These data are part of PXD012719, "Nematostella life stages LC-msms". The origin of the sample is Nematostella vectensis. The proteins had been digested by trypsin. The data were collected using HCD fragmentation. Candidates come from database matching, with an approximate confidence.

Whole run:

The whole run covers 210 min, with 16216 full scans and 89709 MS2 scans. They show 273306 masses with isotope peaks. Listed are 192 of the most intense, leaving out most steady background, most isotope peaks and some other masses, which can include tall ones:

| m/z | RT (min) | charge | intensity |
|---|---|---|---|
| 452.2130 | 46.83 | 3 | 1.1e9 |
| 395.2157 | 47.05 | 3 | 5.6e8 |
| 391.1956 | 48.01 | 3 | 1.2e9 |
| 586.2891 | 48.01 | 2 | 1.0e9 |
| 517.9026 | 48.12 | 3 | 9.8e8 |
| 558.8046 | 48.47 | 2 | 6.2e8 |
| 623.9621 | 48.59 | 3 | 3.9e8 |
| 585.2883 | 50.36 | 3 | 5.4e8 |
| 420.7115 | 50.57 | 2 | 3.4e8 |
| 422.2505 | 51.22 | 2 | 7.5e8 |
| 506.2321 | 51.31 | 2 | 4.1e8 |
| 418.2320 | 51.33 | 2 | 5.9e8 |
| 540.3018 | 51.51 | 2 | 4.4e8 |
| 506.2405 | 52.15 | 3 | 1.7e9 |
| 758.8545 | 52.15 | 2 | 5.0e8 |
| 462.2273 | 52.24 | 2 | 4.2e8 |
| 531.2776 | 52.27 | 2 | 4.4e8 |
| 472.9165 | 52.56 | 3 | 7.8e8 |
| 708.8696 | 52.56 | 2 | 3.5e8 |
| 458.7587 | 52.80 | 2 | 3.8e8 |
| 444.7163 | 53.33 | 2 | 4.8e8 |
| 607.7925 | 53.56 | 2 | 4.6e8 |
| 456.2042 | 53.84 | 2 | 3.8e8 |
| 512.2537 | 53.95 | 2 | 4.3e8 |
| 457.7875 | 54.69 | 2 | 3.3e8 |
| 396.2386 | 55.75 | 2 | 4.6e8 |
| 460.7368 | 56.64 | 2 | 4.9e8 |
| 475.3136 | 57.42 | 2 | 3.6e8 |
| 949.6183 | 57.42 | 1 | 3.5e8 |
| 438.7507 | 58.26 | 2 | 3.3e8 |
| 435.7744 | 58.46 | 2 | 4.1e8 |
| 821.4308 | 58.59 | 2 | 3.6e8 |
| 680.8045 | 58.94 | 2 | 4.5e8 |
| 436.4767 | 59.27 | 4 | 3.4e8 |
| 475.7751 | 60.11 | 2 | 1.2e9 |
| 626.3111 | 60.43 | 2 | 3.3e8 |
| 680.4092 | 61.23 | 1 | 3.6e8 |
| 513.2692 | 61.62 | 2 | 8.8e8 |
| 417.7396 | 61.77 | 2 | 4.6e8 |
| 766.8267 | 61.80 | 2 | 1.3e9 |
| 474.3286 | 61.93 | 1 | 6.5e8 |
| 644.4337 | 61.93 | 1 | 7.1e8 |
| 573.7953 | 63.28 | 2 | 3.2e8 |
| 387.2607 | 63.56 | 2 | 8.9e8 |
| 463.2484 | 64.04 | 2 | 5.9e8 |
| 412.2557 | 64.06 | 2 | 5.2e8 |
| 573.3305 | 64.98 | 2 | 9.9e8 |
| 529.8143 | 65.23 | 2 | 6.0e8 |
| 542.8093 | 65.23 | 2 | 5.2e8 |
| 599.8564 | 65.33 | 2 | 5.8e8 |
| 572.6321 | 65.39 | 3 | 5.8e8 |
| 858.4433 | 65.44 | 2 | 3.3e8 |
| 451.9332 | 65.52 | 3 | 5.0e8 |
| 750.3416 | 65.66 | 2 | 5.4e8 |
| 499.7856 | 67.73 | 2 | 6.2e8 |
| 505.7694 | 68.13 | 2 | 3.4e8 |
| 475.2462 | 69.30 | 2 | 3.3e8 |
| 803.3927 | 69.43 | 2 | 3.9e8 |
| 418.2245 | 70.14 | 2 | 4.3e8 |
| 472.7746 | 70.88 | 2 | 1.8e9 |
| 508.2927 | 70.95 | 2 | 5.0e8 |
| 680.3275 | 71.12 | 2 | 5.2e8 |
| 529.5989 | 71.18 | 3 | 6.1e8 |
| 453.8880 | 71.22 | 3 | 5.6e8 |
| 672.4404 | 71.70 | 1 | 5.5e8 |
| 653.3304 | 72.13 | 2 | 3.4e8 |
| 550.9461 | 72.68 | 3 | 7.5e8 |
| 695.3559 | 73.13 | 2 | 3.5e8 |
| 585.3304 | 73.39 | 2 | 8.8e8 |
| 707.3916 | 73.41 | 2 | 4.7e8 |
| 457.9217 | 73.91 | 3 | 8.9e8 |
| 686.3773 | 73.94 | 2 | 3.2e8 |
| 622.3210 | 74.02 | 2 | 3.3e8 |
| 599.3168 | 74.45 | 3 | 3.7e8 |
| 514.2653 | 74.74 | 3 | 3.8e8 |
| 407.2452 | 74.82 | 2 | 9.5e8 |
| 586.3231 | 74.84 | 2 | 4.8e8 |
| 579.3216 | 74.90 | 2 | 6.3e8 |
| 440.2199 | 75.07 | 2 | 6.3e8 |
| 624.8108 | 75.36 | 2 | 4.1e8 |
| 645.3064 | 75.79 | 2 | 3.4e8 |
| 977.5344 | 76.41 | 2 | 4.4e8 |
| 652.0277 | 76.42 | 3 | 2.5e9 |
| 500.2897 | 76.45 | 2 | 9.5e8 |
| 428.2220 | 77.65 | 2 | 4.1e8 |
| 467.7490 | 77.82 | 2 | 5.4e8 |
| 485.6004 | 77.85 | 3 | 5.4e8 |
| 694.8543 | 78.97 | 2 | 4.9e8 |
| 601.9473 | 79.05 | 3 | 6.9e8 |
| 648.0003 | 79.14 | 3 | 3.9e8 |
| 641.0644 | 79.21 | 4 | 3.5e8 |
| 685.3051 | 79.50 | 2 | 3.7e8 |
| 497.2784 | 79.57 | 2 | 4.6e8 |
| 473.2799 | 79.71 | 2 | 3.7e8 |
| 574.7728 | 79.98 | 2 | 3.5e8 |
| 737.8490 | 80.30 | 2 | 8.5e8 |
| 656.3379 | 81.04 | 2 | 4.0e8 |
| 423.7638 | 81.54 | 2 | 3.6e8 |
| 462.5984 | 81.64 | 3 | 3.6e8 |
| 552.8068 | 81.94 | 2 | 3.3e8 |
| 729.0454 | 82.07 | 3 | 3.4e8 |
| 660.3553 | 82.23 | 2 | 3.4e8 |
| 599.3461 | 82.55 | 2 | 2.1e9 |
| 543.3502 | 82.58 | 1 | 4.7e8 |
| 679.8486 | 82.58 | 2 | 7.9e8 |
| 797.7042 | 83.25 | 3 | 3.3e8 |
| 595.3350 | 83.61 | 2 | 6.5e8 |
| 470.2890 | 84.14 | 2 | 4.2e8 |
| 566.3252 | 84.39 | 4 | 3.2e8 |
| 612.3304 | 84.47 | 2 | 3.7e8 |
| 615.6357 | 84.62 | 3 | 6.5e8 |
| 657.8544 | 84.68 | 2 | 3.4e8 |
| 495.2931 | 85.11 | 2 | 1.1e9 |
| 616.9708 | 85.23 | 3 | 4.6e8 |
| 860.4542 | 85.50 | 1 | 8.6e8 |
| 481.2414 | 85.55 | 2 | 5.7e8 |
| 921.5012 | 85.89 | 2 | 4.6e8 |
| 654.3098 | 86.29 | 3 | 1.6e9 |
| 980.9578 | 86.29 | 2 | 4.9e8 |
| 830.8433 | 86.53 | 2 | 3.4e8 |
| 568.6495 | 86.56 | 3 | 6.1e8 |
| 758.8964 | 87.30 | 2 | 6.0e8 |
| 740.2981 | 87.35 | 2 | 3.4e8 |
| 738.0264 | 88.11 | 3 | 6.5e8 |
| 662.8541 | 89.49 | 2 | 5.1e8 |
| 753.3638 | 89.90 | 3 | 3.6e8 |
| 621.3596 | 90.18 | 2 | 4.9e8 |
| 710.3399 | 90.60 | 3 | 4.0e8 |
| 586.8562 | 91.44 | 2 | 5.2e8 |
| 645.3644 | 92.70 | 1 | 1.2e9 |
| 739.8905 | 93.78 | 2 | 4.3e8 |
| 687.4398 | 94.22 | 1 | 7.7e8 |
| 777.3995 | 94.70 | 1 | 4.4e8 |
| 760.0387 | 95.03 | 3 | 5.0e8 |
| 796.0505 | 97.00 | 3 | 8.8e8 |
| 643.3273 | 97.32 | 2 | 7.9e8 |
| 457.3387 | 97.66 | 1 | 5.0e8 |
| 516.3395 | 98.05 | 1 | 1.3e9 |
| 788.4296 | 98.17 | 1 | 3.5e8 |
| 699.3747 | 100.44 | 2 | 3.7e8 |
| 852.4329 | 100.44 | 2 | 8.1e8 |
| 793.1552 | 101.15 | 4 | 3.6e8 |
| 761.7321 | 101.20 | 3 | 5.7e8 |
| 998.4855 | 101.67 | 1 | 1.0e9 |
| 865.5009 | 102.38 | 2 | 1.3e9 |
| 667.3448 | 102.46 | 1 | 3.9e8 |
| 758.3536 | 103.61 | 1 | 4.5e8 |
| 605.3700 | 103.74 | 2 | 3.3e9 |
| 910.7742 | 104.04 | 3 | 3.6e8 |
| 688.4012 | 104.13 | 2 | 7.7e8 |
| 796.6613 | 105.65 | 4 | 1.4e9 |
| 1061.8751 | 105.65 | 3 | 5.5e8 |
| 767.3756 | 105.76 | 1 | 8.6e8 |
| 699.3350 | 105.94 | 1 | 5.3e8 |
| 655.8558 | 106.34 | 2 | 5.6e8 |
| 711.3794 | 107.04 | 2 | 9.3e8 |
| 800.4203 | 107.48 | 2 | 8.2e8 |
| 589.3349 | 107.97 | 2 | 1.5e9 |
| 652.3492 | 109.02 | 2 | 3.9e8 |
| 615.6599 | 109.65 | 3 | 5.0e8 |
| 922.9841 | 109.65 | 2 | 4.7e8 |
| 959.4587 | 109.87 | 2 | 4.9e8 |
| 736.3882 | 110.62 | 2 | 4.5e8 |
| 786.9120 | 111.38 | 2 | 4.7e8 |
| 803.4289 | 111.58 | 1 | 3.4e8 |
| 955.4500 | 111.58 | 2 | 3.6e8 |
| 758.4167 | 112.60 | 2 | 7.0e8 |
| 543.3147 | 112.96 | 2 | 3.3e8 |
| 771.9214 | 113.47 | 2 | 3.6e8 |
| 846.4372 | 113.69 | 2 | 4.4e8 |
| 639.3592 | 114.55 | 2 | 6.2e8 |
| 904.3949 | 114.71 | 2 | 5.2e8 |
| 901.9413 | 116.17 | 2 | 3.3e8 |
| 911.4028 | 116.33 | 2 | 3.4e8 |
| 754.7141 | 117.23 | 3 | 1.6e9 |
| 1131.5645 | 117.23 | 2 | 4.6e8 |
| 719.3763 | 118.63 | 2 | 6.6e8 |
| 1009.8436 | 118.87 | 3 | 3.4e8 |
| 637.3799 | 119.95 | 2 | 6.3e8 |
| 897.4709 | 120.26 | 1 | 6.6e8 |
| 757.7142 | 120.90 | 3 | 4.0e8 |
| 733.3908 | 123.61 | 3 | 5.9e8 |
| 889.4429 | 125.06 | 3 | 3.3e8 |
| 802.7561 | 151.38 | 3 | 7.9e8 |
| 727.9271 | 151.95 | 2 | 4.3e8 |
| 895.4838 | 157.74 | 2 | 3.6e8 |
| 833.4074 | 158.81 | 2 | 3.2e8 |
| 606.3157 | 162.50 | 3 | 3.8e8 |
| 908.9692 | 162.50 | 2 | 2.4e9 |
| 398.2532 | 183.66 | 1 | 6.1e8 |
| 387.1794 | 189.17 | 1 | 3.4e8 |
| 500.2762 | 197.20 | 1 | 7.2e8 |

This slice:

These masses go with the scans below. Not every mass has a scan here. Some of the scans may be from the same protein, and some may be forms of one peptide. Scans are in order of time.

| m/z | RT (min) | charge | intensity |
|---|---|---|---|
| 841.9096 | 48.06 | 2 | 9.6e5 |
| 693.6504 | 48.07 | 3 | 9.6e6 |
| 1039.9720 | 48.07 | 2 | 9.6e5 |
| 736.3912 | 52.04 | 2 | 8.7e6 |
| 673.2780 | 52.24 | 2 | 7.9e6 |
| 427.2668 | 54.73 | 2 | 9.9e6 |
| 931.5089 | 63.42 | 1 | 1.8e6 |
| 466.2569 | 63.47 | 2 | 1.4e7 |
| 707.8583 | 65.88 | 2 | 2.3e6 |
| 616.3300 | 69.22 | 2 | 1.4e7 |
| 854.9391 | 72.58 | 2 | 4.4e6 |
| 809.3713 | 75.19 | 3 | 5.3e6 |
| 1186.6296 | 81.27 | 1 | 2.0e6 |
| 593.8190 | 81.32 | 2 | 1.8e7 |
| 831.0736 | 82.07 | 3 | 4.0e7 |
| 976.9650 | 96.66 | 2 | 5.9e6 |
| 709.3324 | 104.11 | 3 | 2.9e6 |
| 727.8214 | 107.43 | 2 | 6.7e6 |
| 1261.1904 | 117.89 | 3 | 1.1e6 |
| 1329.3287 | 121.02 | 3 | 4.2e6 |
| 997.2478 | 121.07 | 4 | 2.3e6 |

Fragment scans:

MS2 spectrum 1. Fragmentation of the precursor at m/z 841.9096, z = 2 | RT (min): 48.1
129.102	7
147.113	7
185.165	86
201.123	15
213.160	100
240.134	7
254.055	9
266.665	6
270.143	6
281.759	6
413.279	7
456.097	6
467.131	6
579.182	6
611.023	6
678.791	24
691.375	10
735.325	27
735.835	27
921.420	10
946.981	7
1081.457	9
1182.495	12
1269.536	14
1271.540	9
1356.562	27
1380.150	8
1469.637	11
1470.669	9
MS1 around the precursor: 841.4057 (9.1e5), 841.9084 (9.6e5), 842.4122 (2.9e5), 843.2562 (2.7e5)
What each peak is:
y1 +K	147.113
y6	691.375
y8 +DD	921.420
y9 +C[Carbamidomethyl]	1081.457
y10 +T	1182.495
y11 +S	1269.536
y12 +S	1356.562
y12++	678.791
y13 +L	1469.637
y13++	735.325
b2 +LV	213.160
b4 +LS	413.279
y1-H2O	129.102
a2	185.165
internal LS	201.123
Sequence: LVLSSTC[Carbamidomethyl]DDSSNKQK selected as M+1, confident, 99%
From: Uncharacterized protein (NEMVEDRAFT_v1g198667, A7RL30)

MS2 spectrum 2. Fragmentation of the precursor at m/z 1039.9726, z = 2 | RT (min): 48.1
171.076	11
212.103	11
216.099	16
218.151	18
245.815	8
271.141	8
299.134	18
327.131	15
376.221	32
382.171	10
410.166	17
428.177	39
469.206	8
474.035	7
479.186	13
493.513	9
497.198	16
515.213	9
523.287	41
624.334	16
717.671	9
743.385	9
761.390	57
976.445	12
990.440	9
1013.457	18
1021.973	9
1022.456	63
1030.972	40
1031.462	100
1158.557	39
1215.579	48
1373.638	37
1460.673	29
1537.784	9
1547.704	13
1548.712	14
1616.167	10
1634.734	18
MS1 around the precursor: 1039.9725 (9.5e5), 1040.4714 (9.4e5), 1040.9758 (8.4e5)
What each peak is:
y2 +AK	218.151
y4 +GT	376.221
y5 +F	523.287
y6 +T	624.334
y7 +H	761.390
y11	1158.557
y12 +G	1215.579
y14 +GT	1373.638
y15 +S	1460.673
y16 +S	1547.704
y17 +S	1634.734
b2 +QS	216.099
y7-H2O	743.385
b4-NH3	327.131
b5-NH3	428.177
b6-NH3	515.213
precursor-H2O++	1030.972
precursor-NH3++	1031.462
y16 13C	1548.712
Sequence: QSGATSSSGTGPANDHTFGTAK, confident, 99%
From: Uncharacterized protein (NEMVEDRAFT_v1g198667, A7RL30)

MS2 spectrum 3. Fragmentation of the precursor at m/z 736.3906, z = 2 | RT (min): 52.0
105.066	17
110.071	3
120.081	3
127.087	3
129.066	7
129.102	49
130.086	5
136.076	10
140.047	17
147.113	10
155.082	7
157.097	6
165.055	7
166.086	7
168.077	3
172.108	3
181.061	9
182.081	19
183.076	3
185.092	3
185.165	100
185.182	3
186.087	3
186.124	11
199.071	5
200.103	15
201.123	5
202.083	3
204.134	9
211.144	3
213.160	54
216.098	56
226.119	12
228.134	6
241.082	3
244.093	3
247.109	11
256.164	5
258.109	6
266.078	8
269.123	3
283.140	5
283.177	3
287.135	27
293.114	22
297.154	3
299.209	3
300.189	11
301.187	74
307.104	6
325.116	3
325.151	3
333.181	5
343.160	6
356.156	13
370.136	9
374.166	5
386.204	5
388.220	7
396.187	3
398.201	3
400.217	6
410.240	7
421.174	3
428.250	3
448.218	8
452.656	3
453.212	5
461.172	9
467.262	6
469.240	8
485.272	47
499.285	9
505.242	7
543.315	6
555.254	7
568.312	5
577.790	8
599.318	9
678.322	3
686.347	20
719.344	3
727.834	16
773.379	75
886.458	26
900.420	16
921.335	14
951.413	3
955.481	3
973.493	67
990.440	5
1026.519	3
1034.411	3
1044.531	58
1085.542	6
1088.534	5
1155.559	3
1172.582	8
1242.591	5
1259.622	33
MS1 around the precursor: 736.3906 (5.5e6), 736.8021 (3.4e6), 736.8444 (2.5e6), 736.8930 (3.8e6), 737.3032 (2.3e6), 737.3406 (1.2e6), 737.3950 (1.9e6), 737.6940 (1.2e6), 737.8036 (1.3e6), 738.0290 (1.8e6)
What each peak is:
y1 +K	147.113
y2 +G	204.134
y3 +P	301.187
y4 +S	388.220
y5 +P	485.272
y6 +N	599.318
y7 +S	686.347
y8 +S	773.379
y9 +I	886.458
y10 +S	973.493
y11 +A	1044.531
y12 +Q	1172.582
y13 +S	1259.622
b2 +LV	213.160
b3 +S	300.189
b4 +Q	428.250
b5 +A	499.285
y1-H2O	129.102
y1-NH3	130.086
y2-H2O	186.124
y3-H2O	283.177
y5-H2O	467.262
y10-H2O	955.481
y11-H2O	1026.519
y12-NH3	1155.559
y12-H2O++	577.790
y13-NH3	1242.591
b4-H2O	410.240
b6-H2O	568.312
a2	185.165
internal PG-CO	127.087
internal PG	155.082
internal PS-CO	157.097
internal QA-CO	172.108
internal PS	185.092
internal QA	200.103
internal SI	201.123
internal SN	202.083
internal SQ	216.098
internal SQA-H2O	269.123
internal SQA	287.135
internal SQAS	374.166
internal VSQA	386.204
internal NPSP	396.187
internal QASI	400.217
Sequence: LVSQASISSNPSPGK, confident, 99%
From: Uncharacterized protein (NEMVEDRAFT_v1g198667, A7RL30)

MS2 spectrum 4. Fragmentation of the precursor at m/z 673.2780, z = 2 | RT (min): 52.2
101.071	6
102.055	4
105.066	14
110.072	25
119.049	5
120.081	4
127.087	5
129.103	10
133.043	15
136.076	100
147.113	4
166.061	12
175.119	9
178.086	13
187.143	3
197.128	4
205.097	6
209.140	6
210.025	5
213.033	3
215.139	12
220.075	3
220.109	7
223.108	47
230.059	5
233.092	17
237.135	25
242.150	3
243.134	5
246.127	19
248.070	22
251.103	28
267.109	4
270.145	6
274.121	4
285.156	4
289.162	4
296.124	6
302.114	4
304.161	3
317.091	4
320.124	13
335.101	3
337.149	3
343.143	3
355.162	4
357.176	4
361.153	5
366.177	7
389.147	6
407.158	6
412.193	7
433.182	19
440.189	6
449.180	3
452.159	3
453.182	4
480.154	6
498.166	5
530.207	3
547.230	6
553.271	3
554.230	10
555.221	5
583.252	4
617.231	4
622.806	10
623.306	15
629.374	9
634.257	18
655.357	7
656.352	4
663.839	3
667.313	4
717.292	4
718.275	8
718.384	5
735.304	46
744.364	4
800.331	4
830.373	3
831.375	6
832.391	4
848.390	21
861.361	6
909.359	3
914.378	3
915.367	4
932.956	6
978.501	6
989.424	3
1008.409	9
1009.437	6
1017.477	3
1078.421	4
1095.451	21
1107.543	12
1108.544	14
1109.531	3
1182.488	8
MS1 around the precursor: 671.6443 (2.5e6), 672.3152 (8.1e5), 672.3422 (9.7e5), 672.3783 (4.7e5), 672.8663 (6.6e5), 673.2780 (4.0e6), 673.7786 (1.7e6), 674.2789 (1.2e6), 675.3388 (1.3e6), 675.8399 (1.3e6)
What each peak is:
y2 +NY	296.124
y3 +H	433.182
y4 +N	547.230
y5 +S	634.257
y6 +T	735.304
y7 +I	848.390
y9 +SC[Carbamidomethyl]	1095.451
y10 +S	1182.488
b2 +YS	251.103
b4 +SC[Carbamidomethyl]	498.166
y5-NH3	617.231
y6-H2O	717.292
y6-NH3	718.275
y7-H2O	830.373
y9-NH3	1078.421
b2-H2O	233.092
b3-H2O	320.124
b4-H2O	480.154
a2	223.108
internal IT-CO	187.143
internal IT-H2O	197.128
internal IT	215.139
internal SC[Carbamidomethyl]-CO	220.075
internal SC[Carbamidomethyl]-H2O	230.059
internal C[Carbamidomethyl]I-CO	246.127
internal SC[Carbamidomethyl]	248.070
internal C[Carbamidomethyl]I	274.121
internal SSC[Carbamidomethyl]-H2O	317.091
internal SSC[Carbamidomethyl]	335.101
internal SC[Carbamidomethyl]I-H2O	343.143
internal SC[Carbamidomethyl]I	361.153
internal TSNH	440.189
internal SNHN	453.182
imm(H)	110.072
imm(C(cam))	133.043
imm(Y)	136.076
Sequence: YSSC[Carbamidomethyl]ITSNHNY, confident, 99%
From: Uncharacterized protein (NEMVEDRAFT_v1g198667, A7RL30)

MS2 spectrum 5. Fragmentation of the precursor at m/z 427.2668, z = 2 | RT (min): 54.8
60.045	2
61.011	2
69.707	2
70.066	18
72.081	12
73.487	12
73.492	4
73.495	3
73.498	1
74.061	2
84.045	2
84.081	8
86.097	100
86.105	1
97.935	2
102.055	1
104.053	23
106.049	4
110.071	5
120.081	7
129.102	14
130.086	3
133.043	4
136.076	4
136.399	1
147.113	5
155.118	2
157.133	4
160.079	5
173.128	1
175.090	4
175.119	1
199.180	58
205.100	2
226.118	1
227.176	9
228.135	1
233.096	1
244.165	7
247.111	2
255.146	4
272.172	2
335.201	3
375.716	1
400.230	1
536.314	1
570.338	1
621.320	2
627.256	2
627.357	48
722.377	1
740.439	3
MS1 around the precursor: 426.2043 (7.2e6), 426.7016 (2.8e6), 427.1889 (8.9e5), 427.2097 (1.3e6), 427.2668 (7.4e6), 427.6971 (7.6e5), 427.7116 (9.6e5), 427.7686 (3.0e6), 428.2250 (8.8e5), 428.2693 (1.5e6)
What each peak is:
y1 +R	175.119
y2 +P	272.172
y3 +Q	400.230
y5 +GI	570.338
y6 +G	627.357
y7 +I	740.439
b2 +LI	227.176
y2-NH3	255.146
a2	199.180
internal QP	226.118
internal IGG	228.135
imm(P)	70.066
imm(Q-NH3)	84.045
imm(L/I)	86.097
Sequence: LIGGIQPR, confident, 99%
From: Uncharacterized protein (NEMVEDRAFT_v1g198667, A7RL30)

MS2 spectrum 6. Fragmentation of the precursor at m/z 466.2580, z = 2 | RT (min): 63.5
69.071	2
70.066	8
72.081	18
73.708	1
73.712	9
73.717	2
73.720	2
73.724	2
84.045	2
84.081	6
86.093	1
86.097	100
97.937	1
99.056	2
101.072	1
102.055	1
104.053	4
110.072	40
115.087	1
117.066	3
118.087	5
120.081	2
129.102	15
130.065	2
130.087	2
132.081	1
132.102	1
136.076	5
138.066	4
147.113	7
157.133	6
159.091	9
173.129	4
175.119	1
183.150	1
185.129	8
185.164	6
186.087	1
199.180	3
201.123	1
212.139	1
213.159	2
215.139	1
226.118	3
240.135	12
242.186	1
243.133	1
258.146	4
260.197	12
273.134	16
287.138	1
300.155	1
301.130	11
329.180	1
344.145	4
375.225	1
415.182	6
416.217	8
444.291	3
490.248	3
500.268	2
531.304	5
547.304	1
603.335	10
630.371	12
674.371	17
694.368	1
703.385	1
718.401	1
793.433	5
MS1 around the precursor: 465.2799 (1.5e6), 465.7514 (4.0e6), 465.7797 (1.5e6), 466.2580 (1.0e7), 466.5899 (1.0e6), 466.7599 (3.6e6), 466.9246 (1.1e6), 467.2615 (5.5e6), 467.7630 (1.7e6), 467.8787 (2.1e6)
What each peak is:
y1 +K	147.113
y2 +I	260.197
y3 +D	375.225
y4 +D	490.248
y5 +I	603.335
y6 +A	674.371
b3 +GSI	258.146
b4 +A	329.180
y1-H2O	129.102
y1-NH3	130.087
y2-H2O	242.186
b3-H2O	240.135
a2	117.066
internal AID	300.155
internal IDD	344.145
internal AIDD	415.182
imm(K-NH3)	84.081
imm(L/I)	86.097
Sequence: GSIAIDDIK, confident, 99%
From: Uncharacterized protein (NEMVEDRAFT_v1g198667, A7RL30)

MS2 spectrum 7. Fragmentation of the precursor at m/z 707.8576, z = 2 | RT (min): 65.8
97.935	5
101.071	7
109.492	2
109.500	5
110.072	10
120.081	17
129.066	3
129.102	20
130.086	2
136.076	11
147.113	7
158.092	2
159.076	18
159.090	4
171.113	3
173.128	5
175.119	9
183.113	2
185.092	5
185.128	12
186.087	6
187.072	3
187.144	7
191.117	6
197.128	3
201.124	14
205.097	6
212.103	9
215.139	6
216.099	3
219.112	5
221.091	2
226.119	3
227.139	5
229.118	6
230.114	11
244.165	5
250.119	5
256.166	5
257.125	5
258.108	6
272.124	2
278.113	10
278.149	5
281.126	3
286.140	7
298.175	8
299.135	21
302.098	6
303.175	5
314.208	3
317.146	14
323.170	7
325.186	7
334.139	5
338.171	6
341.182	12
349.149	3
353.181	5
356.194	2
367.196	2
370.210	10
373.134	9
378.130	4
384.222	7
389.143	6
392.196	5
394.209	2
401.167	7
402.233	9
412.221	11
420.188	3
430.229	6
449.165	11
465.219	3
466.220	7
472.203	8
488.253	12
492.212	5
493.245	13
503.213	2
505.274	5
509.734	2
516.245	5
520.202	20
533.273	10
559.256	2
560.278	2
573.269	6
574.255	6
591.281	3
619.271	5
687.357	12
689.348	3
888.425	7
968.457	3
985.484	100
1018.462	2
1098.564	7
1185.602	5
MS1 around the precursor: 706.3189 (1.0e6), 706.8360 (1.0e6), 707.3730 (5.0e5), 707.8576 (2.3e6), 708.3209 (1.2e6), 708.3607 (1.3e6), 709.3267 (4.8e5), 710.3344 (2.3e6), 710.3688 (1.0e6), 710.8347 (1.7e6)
What each peak is:
y1 +R	175.119
y2 +Q	303.175
y5 +PTW	687.357
y7 +SN	888.425
y8 +P	985.484
y8++	493.245
y9 +L	1098.564
y10 +S	1185.602
b2 +TG	159.076
b3 +A	230.114
b4 +S	317.146
b5 +L	430.229
y1-NH3	158.092
y6-H2O++	392.196
y8-NH3	968.457
b3-H2O	212.103
b4-H2O	299.135
b5-H2O	412.221
a5	402.233
internal GAS	216.099
internal SLP	298.175
imm(Q)	101.071
imm(W)	159.090
Sequence: TGASLPSNPTWQR, confident, 99%
From: Uncharacterized protein (NEMVEDRAFT_v1g198667, A7RL30)

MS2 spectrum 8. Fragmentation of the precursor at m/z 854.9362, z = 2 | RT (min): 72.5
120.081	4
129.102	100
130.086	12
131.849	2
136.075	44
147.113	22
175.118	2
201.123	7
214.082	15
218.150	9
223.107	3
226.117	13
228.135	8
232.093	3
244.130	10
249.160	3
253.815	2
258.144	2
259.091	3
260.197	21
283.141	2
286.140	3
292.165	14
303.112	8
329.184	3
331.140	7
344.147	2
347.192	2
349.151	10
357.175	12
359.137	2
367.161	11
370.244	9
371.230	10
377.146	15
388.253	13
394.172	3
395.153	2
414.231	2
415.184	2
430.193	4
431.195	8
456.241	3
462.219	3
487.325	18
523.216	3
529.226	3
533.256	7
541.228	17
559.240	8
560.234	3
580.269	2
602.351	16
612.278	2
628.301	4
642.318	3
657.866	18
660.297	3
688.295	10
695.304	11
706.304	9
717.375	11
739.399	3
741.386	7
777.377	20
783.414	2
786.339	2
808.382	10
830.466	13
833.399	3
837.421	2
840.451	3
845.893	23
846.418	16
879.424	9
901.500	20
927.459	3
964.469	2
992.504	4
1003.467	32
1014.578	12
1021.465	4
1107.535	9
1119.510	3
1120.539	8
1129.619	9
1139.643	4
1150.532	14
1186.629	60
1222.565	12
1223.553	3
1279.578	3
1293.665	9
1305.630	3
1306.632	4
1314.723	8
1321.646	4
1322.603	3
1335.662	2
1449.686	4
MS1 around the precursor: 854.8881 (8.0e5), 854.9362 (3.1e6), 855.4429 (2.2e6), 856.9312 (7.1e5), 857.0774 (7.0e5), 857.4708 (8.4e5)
What each peak is:
y1 +K	147.113
y2 +L	260.197
y3 +Q	388.253
y4 +V	487.325
y5 +D	602.351
y6 +D	717.375
y7 +L	830.466
y8 +A	901.500
y9 +I	1014.578
y10 +D	1129.619
y11 +G	1186.629
y12 +K	1314.723
y12++	657.866
y13++ +Y	739.399
b3 +GSS	232.093
b4 +Y	395.153
b6 +KG	580.269
b7 +D	695.304
b8 +I	808.382
b9 +A	879.424
b10 +L	992.504
b11 +D	1107.535
b12 +D	1222.565
b13 +V	1321.646
b14 +Q	1449.686
y1-H2O	129.102
y1-NH3	130.086
y3-H2O	370.244
y3-NH3	371.230
b3-H2O	214.082
b4-H2O	377.146
a4	367.161
precursor-NH3++	846.418
internal VQ	228.135
internal GDI	286.140
internal YK	292.165
internal LDD	344.147
internal GDIA	357.175
internal ALDD	415.184
imm(Y)	136.075
Sequence: GSSYKGDIALDDVQLK, fairly confident, 90%
From: Uncharacterized protein (NEMVEDRAFT_v1g198667, A7RL30)
Likely interfering peptide: EGDKEFPEPFADEAK, charge 2, m/z 854.89; its peaks: y2 218.150, y3 347.192, b4 430.193, y4 462.219, y5 533.256, b5 559.240, b6 706.304, y7 777.377, y9 1003.467, y11 1279.578

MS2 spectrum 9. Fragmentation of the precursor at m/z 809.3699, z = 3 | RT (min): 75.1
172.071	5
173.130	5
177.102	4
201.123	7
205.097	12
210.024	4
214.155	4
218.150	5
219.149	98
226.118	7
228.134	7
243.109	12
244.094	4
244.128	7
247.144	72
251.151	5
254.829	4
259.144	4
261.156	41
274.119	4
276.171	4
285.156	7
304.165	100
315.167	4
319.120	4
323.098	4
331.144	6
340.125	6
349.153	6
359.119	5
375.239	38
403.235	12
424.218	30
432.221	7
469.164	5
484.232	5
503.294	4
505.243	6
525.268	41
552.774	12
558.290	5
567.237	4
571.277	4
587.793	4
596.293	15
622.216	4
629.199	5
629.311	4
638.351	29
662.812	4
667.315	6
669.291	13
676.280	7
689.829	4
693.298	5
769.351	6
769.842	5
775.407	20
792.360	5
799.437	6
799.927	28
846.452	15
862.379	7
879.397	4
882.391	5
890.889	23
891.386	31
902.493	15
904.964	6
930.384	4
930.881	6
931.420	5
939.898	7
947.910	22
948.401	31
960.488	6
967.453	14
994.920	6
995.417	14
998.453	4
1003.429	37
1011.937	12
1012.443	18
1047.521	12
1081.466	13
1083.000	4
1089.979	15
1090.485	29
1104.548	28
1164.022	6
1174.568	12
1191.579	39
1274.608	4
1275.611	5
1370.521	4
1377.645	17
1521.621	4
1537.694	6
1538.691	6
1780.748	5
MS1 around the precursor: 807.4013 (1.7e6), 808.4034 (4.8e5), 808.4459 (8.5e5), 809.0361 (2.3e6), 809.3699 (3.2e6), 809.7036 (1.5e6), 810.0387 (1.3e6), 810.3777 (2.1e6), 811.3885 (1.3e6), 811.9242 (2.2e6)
What each peak is:
y2 +NK	261.156
y3 +Y	424.218
y4 +T	525.268
y5 +L	638.351
y6 +H	775.407
y7 +A	846.452
y8 +N	960.488
y9 +S	1047.521
y10 +G	1104.548
y10++	552.774
y11 +S	1191.579
y11++	596.293
y12 +W	1377.645
y13 +C[Carbamidomethyl]	1537.694
y13++	769.351
y15++ +GE	862.379
y16 +G	1780.748
y16++	890.889
y17++ +N	947.910
y18++ +Q	1011.937
y20++ +GV	1089.979
b2 +VF	247.144
b3 +G	304.165
b4 +V	403.235
y2-NH3	244.128
y11-NH3	1174.568
y16-NH3++	882.391
y18-NH3++	1003.429
y20-NH3++	1081.466
a2	219.149
a3	276.171
a4	375.239
internal NG	172.071
internal FG-CO	177.102
internal FG	205.097
internal VQ	228.134
internal QN	243.109
internal GGE	244.094
internal HL	251.151
internal WS	274.119
internal GVQ	285.156
internal FGVQ	432.221
y16++ 13C	891.386
y18++ 13C	1012.443
y20++ 13C	1090.485
y13 13C	1538.691
Sequence: VFGVQNGGEC[Carbamidomethyl]WSGSNAHLTYNK selected as M+1, tentative, 55%; or VFGVQN[Deamidated]GGEC[Carbamidomethyl]WSGSNAHLTYNK, tentative, 40%
Either deamidation, or the instrument picked a heavier isotope.
From: Uncharacterized protein (NEMVEDRAFT_v1g198667, A7RL30)

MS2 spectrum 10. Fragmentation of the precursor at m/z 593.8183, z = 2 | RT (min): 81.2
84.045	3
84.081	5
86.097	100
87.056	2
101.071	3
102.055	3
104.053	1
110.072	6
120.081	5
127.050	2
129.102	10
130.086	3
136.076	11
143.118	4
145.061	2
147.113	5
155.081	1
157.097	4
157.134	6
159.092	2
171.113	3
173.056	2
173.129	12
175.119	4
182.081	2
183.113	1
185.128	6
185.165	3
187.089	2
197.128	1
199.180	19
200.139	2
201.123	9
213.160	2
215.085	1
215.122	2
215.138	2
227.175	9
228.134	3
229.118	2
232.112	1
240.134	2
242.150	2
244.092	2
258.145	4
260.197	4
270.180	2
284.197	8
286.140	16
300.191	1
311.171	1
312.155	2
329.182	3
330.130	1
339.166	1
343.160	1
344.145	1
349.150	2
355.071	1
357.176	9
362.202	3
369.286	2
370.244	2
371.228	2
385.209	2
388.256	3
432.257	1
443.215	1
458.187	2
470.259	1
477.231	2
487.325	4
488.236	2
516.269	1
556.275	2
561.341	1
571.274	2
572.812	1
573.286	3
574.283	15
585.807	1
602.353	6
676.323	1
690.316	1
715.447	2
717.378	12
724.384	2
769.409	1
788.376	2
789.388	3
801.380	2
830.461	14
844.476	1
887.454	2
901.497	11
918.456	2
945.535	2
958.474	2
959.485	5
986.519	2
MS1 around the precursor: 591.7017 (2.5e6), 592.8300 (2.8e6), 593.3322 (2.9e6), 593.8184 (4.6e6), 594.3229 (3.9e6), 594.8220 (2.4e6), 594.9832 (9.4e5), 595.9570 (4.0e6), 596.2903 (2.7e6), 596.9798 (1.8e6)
Compared with scan 8, this peptide measures about 522.24 Da lighter. The peaks in common include that scan's y1, y2, y3, y4, y5, y6, y7 and y8. Moved by the same mass: that scan's b8 to 286.140 (b3 here), b10 to 470.259 (b5 here).
What each peak is:
y1 +K	147.113
y2 +L	260.197
y3 +Q	388.256
y4 +V	487.325
y5 +D	602.353
y6 +D	717.378
y7 +L	830.461
y8 +A	901.497
b2 +GD	173.056
b3 +I	286.140
b4 +A	357.176
b5 +L	470.259
y1-H2O	129.102
y1-NH3	130.086
y3-H2O	370.244
y3-NH3	371.228
b4-H2O	339.166
a2	145.061
a3	258.145
a4	329.182
internal IA-CO	157.134
internal IA	185.128
internal VQ-CO	200.139
internal DI-CO	201.123
internal VQ	228.134
internal DI	229.118
internal QL	242.150
internal DDV	330.130
internal DVQ	343.160
internal LDD	344.145
internal LDDV	443.215
internal DDVQ	458.187
imm(Q-NH3)	84.045
imm(K-NH3)	84.081
imm(L/I)	86.097
imm(Q)	101.071
Sequence: GDIALDDVQLK, confident, 99%
From: Uncharacterized protein (NEMVEDRAFT_v1g198667, A7RL30)

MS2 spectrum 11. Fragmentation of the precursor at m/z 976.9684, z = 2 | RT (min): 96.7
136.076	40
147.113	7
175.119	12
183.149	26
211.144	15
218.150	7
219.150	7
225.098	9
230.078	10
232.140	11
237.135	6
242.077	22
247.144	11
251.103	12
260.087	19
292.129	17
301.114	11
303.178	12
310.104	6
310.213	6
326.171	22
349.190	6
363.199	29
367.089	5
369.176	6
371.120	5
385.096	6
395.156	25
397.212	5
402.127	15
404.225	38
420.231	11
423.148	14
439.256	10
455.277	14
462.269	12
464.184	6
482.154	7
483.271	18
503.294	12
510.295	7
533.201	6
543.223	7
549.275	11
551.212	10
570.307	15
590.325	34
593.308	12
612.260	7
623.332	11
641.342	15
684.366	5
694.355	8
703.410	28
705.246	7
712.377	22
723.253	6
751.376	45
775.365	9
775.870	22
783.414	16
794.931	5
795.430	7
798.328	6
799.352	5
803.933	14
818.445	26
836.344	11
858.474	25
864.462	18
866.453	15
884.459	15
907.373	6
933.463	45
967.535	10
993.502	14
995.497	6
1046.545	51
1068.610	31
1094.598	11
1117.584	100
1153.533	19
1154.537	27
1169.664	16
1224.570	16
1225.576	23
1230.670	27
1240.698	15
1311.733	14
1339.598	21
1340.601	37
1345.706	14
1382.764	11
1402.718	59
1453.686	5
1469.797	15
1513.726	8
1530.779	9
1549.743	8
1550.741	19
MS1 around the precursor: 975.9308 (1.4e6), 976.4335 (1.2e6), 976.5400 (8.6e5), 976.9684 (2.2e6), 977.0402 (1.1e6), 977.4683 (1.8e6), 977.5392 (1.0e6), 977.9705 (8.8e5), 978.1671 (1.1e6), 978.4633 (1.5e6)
What each peak is:
y1 +R	175.119
y2 +G	232.140
y3 +A	303.178
y4 +T	404.225
y5 +V	503.294
y6 +S	590.325
y7 +I	703.410
y8 +D	818.445
y9 +D	933.463
y10 +L	1046.545
y11 +A	1117.584
y12 +I	1230.670
y13 +D	1345.706
y14 +G	1402.718
y15 +Q	1530.779
b3 +GSD	260.087
b4 +Y	423.148
b5 +Q	551.212
b7 +GD	723.253
b8 +I	836.344
b9 +A	907.373
b3-H2O	242.077
b5-H2O	533.201
b7-H2O	705.246
a4	395.156
internal QGD	301.114
imm(Y)	136.076
Sequence: GSDYQGDIALDDISVTAGR, confident, 99%
From: Uncharacterized protein (NEMVEDRAFT_v1g198667, A7RL30)

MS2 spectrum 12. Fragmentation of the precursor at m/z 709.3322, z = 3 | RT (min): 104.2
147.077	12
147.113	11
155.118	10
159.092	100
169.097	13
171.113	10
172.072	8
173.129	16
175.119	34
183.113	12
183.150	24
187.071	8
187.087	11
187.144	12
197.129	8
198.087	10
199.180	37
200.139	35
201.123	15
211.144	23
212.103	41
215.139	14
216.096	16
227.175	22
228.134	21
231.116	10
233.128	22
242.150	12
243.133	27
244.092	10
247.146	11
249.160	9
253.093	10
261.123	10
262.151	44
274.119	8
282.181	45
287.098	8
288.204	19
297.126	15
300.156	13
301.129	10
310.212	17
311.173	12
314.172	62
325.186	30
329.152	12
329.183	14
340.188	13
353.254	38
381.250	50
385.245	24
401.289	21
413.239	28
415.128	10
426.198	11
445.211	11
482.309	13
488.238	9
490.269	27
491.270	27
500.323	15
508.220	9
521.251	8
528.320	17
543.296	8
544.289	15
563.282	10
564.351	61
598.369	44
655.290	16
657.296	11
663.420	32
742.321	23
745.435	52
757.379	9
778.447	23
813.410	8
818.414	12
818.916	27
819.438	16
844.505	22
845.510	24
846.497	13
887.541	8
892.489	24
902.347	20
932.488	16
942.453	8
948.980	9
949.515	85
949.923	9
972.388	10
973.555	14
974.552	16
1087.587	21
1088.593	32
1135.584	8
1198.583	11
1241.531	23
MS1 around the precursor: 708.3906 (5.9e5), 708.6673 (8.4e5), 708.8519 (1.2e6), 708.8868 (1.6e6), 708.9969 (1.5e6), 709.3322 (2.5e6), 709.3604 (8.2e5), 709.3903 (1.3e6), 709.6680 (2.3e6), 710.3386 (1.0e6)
What each peak is:
y1 +R	175.119
y2 +I	288.204
y3 +I	401.289
y4 +Y	564.351
y5 +V	663.420
y6 +D	778.447
y7 +N	892.489
y8 +G	949.515
y9 +W	1135.584
y8-NH3	932.488
b11-H2O	972.388
internal GGG	172.072
internal GLG	228.134
internal GND	287.098
internal GGW	301.129
imm(W)	159.092
Sequence: TSGC[Carbamidomethyl]QDGLGGGWGNDVYIIR selected as M+1, fairly confident, 90%
From: Uncharacterized protein (NEMVEDRAFT_v1g198667, A7RL30)

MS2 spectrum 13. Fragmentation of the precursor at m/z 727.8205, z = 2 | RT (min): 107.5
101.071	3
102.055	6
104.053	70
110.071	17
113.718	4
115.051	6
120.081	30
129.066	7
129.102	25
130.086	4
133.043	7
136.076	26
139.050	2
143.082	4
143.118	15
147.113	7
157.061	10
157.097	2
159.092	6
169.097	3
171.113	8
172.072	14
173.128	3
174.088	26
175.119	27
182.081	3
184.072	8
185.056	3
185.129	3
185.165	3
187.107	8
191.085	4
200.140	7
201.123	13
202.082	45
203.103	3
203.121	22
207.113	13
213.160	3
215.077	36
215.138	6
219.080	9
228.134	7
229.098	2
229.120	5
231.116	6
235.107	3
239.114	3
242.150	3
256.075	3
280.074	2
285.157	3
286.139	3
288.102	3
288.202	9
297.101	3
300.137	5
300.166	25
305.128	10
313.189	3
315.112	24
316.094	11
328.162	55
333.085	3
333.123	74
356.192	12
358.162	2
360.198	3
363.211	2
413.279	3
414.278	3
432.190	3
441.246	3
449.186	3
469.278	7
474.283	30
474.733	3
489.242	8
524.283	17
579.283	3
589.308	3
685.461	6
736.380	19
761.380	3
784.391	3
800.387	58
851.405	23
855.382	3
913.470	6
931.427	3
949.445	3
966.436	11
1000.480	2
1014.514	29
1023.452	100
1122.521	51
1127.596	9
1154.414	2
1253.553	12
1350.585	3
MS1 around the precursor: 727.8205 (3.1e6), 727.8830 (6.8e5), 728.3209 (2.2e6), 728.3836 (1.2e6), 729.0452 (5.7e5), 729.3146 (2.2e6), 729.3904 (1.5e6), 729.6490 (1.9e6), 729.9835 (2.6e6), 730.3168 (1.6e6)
What each peak is:
y1 +R	175.119
y2 +I	288.202
y3 +W	474.283
y4 +D	589.308
y5 +F	736.380
y6 +D	851.405
y7 +D	966.436
y8 +G	1023.452
y9 +V	1122.521
y10 +M	1253.553
b2 +NS	202.082
b3 +M	333.123
b4 +V	432.190
b2-H2O	184.072
b2-NH3	185.056
b3-H2O	315.112
b3-NH3	316.094
a2	174.088
a3	305.128
internal VG-CO	129.102
internal VG	157.097
internal SM-CO	191.085
internal MV-CO	203.121
internal SM	219.080
internal MV	231.116
imm(M)	104.053
imm(F)	120.081
imm(W)	159.092
Sequence: NSMVGDDFDWIR, confident, 99%
From: Uncharacterized protein (NEMVEDRAFT_v1g198667, A7RL30)

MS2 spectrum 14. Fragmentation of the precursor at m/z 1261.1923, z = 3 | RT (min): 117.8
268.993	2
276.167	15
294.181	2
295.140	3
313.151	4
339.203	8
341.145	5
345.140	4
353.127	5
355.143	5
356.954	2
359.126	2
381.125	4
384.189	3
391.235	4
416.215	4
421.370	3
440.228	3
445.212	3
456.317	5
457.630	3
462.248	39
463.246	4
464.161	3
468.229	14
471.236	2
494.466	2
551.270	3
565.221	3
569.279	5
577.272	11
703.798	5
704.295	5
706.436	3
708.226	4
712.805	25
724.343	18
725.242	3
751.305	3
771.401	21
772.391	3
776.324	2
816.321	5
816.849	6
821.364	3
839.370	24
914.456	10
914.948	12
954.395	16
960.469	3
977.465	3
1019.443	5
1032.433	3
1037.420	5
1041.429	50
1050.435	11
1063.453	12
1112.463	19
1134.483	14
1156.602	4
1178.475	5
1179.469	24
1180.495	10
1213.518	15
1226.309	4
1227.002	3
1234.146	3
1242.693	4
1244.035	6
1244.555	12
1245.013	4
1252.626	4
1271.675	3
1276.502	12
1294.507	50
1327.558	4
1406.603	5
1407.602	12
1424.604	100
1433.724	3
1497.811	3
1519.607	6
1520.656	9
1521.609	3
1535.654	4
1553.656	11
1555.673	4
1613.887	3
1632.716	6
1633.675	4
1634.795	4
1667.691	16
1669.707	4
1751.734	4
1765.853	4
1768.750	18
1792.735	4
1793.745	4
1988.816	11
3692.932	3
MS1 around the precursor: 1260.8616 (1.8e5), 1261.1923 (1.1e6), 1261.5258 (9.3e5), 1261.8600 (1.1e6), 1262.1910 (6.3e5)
What each peak is:
y2 +TR	276.167
y3 +W	462.248
y4 +D	577.272
y5 +F	724.343
y6 +D	839.370
y7 +D	954.395
y8 +S	1041.429
y9 +A	1112.463
y10 +T	1213.518
y11 +N	1327.558
y12 +P	1424.604
y12++	712.805
y13 +E	1553.656
y14 +N	1667.691
y15 +T	1768.750
y17 +GY	1988.816
y21++	1244.035
b3 +C[Carbamidomethyl]PP	355.143
b4 +L	468.229
b5 +T	569.279
b9	1050.435
b10 +E	1179.469
b11 +D	1294.507
b13 +PQ	1519.607
b14 +L	1632.716
b15 +C[Carbamidomethyl]	1792.735
y3-NH3	445.212
y6-H2O	821.364
y12-H2O	1406.603
y12-NH3	1407.602
y12-H2O++	703.798
y12-NH3++	704.295
y13-H2O	1535.654
y15-NH3	1751.734
b5-H2O	551.270
b9-H2O	1032.433
b11-H2O	1276.502
internal PNT-H2O	295.140
internal PNT	313.151
internal PQL	339.203
internal DPQ	341.145
internal TNE	345.140
internal C[Carbamidomethyl]GY	381.125
internal PNTA	384.189
b15 13C	1793.745
Sequence: C[Carbamidomethyl]PPLTSC[Carbamidomethyl]SFEDPQLC[Carbamidomethyl]GYTNEPNTASDDFDWTR selected as M+1, confident, 99%
From: Uncharacterized protein (NEMVEDRAFT_v1g198667, A7RL30)

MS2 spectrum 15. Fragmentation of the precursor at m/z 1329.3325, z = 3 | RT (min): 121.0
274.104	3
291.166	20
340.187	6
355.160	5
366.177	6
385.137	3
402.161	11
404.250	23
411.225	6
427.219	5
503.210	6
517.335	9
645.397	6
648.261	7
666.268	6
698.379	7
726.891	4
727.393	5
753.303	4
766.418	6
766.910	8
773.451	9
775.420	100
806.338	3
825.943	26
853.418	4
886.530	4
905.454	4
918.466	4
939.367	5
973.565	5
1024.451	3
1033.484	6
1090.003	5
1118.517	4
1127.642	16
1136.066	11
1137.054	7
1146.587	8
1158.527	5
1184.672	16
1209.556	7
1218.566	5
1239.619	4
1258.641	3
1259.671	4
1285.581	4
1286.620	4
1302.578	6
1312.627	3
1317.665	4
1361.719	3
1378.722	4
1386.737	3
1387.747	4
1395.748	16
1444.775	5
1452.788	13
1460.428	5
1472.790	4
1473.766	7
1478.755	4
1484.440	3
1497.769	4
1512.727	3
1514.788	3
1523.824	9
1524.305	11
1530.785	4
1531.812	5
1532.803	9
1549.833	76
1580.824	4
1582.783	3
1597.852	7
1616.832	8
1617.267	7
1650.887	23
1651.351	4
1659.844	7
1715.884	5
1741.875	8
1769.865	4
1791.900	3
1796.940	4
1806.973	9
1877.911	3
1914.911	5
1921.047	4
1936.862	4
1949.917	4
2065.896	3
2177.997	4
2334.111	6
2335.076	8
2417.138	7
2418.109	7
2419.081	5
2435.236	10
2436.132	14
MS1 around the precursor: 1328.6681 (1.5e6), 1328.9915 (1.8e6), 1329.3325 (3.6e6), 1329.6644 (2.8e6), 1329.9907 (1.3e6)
What each peak is:
y3 +SGK	291.166
y4 +L	404.250
y5 +I	517.335
y6 +Q	645.397
y7 +Q	773.451
y8 +I	886.530
y9 +S	973.565
y11 +PG	1127.642
y12 +G	1184.672
y14 +PN	1395.748
y14++	698.379
y15 +G	1452.788
y15++	726.891
y16 +P	1549.833
y16++	775.420
y17 +T	1650.887
y17++	825.943
y19 +GV	1806.973
y28++	1444.775
y32++	1616.832
y34++ +YS	1741.875
b4	402.161
b5 +T	503.210
b6 +Y	666.268
b7 +S	753.303
b9 +AD	939.367
b18	1936.862
b19 +Q[Deamidated]	2065.896
b20++ +L	1090.003
b21++ +G	1118.517
b22 +V	2335.076
b23 +T	2436.132
b23++	1218.566
y14-NH3	1378.722
y16-H2O	1531.812
y16-NH3	1532.803
y16-H2O++	766.418
y16-NH3++	766.910
y30-H2O++	1514.788
y33-H2O++	1651.351
b4-NH3	385.137
b6-H2O	648.261
b8-H2O	806.338
b19-H2O++	1024.451
b23-H2O	2418.109
b23-NH3	2419.081
b23-H2O++	1209.556
internal GDT	274.104
internal PGPN	366.177
y15++ 13C	727.393
Sequence: TQGDTYSADTGPLYDHTIQ[Deamidated]LGVTPGPNGPGSIQQILSGK selected as M+1, tentative, 60%; or TQGDTYSADTGPLYDHTIQLGVTPGPNGPGSIQQILSGK selected as M+2, doubtful, 30%
Either deamidation, or the instrument picked a heavier isotope.
From: Uncharacterized protein (NEMVEDRAFT_v1g198667, A7RL30)

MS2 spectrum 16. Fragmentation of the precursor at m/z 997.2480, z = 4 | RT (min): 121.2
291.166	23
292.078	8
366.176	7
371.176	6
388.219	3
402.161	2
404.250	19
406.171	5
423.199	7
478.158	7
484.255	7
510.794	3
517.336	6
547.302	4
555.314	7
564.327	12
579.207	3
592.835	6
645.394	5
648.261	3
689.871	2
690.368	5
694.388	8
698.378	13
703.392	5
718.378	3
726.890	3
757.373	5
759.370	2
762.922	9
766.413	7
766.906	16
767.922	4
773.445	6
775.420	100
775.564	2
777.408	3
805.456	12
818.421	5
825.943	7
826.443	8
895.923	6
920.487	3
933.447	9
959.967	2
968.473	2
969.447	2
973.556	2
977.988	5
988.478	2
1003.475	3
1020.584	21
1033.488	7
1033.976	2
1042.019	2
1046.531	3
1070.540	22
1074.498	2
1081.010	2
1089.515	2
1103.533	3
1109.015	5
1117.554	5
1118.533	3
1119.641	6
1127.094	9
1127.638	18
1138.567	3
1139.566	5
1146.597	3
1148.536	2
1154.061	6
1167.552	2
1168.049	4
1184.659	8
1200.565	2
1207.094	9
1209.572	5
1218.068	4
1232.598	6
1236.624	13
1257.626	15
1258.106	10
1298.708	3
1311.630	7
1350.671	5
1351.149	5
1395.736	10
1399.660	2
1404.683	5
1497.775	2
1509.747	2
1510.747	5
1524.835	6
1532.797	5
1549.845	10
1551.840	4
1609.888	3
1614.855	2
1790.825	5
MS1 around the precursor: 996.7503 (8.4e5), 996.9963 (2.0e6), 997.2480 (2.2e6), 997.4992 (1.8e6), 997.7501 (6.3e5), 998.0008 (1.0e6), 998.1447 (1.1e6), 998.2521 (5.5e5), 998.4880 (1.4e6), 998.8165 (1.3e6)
What each peak is:
y3 +SGK	291.166
y4 +L	404.250
y5 +I	517.336
y6 +Q	645.394
y7 +Q	773.445
y9 +SI	973.556
y11 +PG	1127.638
y11++	564.327
y12 +G	1184.659
y12++	592.835
y13 +N	1298.708
y14 +P	1395.736
y14++	698.378
y15++ +G	726.890
y16 +P	1549.845
y16++	775.420
y17++ +T	825.943
b4	402.161
b20++	1089.515
b22++ +GV	1167.552
b23++ +T	1218.068
y11-H2O++	555.314
y14-NH3++	689.871
y15-NH3++	718.378
y16-NH3	1532.797
y16-H2O++	766.413
y16-NH3++	766.906
b6-H2O	648.261
b20-NH3++	1081.010
b21-H2O++	1109.015
b23-NH3++	1209.572
b24-NH3++	1258.106
internal PGPN	366.176
internal PGPNG	423.199
y14-NH3++ 13C	690.368
y17++ 13C	826.443
b22++ 13C	1168.049
Sequence: TQGDTYSADTGPLYDHTIQLGVTPGPNGPGSIQQILSGK selected as M+2, fairly confident, 90%
From: Uncharacterized protein (NEMVEDRAFT_v1g198667, A7RL30)

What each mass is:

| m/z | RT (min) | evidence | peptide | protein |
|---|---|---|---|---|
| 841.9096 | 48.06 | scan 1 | LVLSSTC[Carbamidomethyl]DDSSNKQK selected as M+1 | Uncharacterized protein (A7RL30) |
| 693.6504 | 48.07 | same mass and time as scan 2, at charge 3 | QSGATSSSGTGPANDHTFGTAK | Uncharacterized protein (A7RL30) |
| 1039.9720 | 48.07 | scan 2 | QSGATSSSGTGPANDHTFGTAK | Uncharacterized protein (A7RL30) |
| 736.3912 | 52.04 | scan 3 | LVSQASISSNPSPGK | Uncharacterized protein (A7RL30) |
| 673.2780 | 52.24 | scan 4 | YSSC[Carbamidomethyl]ITSNHNY | Uncharacterized protein (A7RL30) |
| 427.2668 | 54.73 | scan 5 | LIGGIQPR | Uncharacterized protein (A7RL30) |
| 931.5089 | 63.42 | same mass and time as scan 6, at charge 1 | GSIAIDDIK | Uncharacterized protein (A7RL30) |
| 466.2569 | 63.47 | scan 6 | GSIAIDDIK | Uncharacterized protein (A7RL30) |
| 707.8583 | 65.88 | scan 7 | TGASLPSNPTWQR | Uncharacterized protein (A7RL30) |
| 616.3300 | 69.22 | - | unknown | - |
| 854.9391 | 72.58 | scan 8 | GSSYKGDIALDDVQLK | Uncharacterized protein (A7RL30) |
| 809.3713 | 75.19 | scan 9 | VFGVQNGGEC[Carbamidomethyl]WSGSNAHLTYNK selected as M+1 (uncertain) | Uncharacterized protein (A7RL30) |
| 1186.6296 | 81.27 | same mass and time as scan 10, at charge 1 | GDIALDDVQLK | Uncharacterized protein (A7RL30) |
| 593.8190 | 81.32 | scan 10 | GDIALDDVQLK | Uncharacterized protein (A7RL30) |
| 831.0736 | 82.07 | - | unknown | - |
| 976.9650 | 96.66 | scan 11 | GSDYQGDIALDDISVTAGR | Uncharacterized protein (A7RL30) |
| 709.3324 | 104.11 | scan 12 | TSGC[Carbamidomethyl]QDGLGGGWGNDVYIIR selected as M+1 | Uncharacterized protein (A7RL30) |
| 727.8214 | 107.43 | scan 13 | NSMVGDDFDWIR | Uncharacterized protein (A7RL30) |
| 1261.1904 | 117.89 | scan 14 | C[Carbamidomethyl]PPLTSC[Carbamidomethyl]SFEDPQLC[Carbamidomethyl]GYTNEPNTASDDFDWTR selected as M+1 | Uncharacterized protein (A7RL30) |
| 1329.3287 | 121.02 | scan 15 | TQGDTYSADTGPLYDHTIQ[Deamidated]LGVTPGPNGPGSIQQILSGK selected as M+1 (uncertain) | Uncharacterized protein (A7RL30) |
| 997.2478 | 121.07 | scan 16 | TQGDTYSADTGPLYDHTIQLGVTPGPNGPGSIQQILSGK selected as M+2 | Uncharacterized protein (A7RL30) |

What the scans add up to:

- Scans 1, 2, 3, 4, 5, 6, 7, 8, 9, 10, 11, 12, 13, 14, 15 and 16: 15 peptides of Uncharacterized protein (NEMVEDRAFT_v1g198667, A7RL30). These scans cover residues 114-124, 189-210, 215-234, 336-344, 546-557, 955-962, 1277-1315, 1418-1432, 1459-1473, 1536-1551, 1660-1672 and 2058-2130 of its 4465 residues.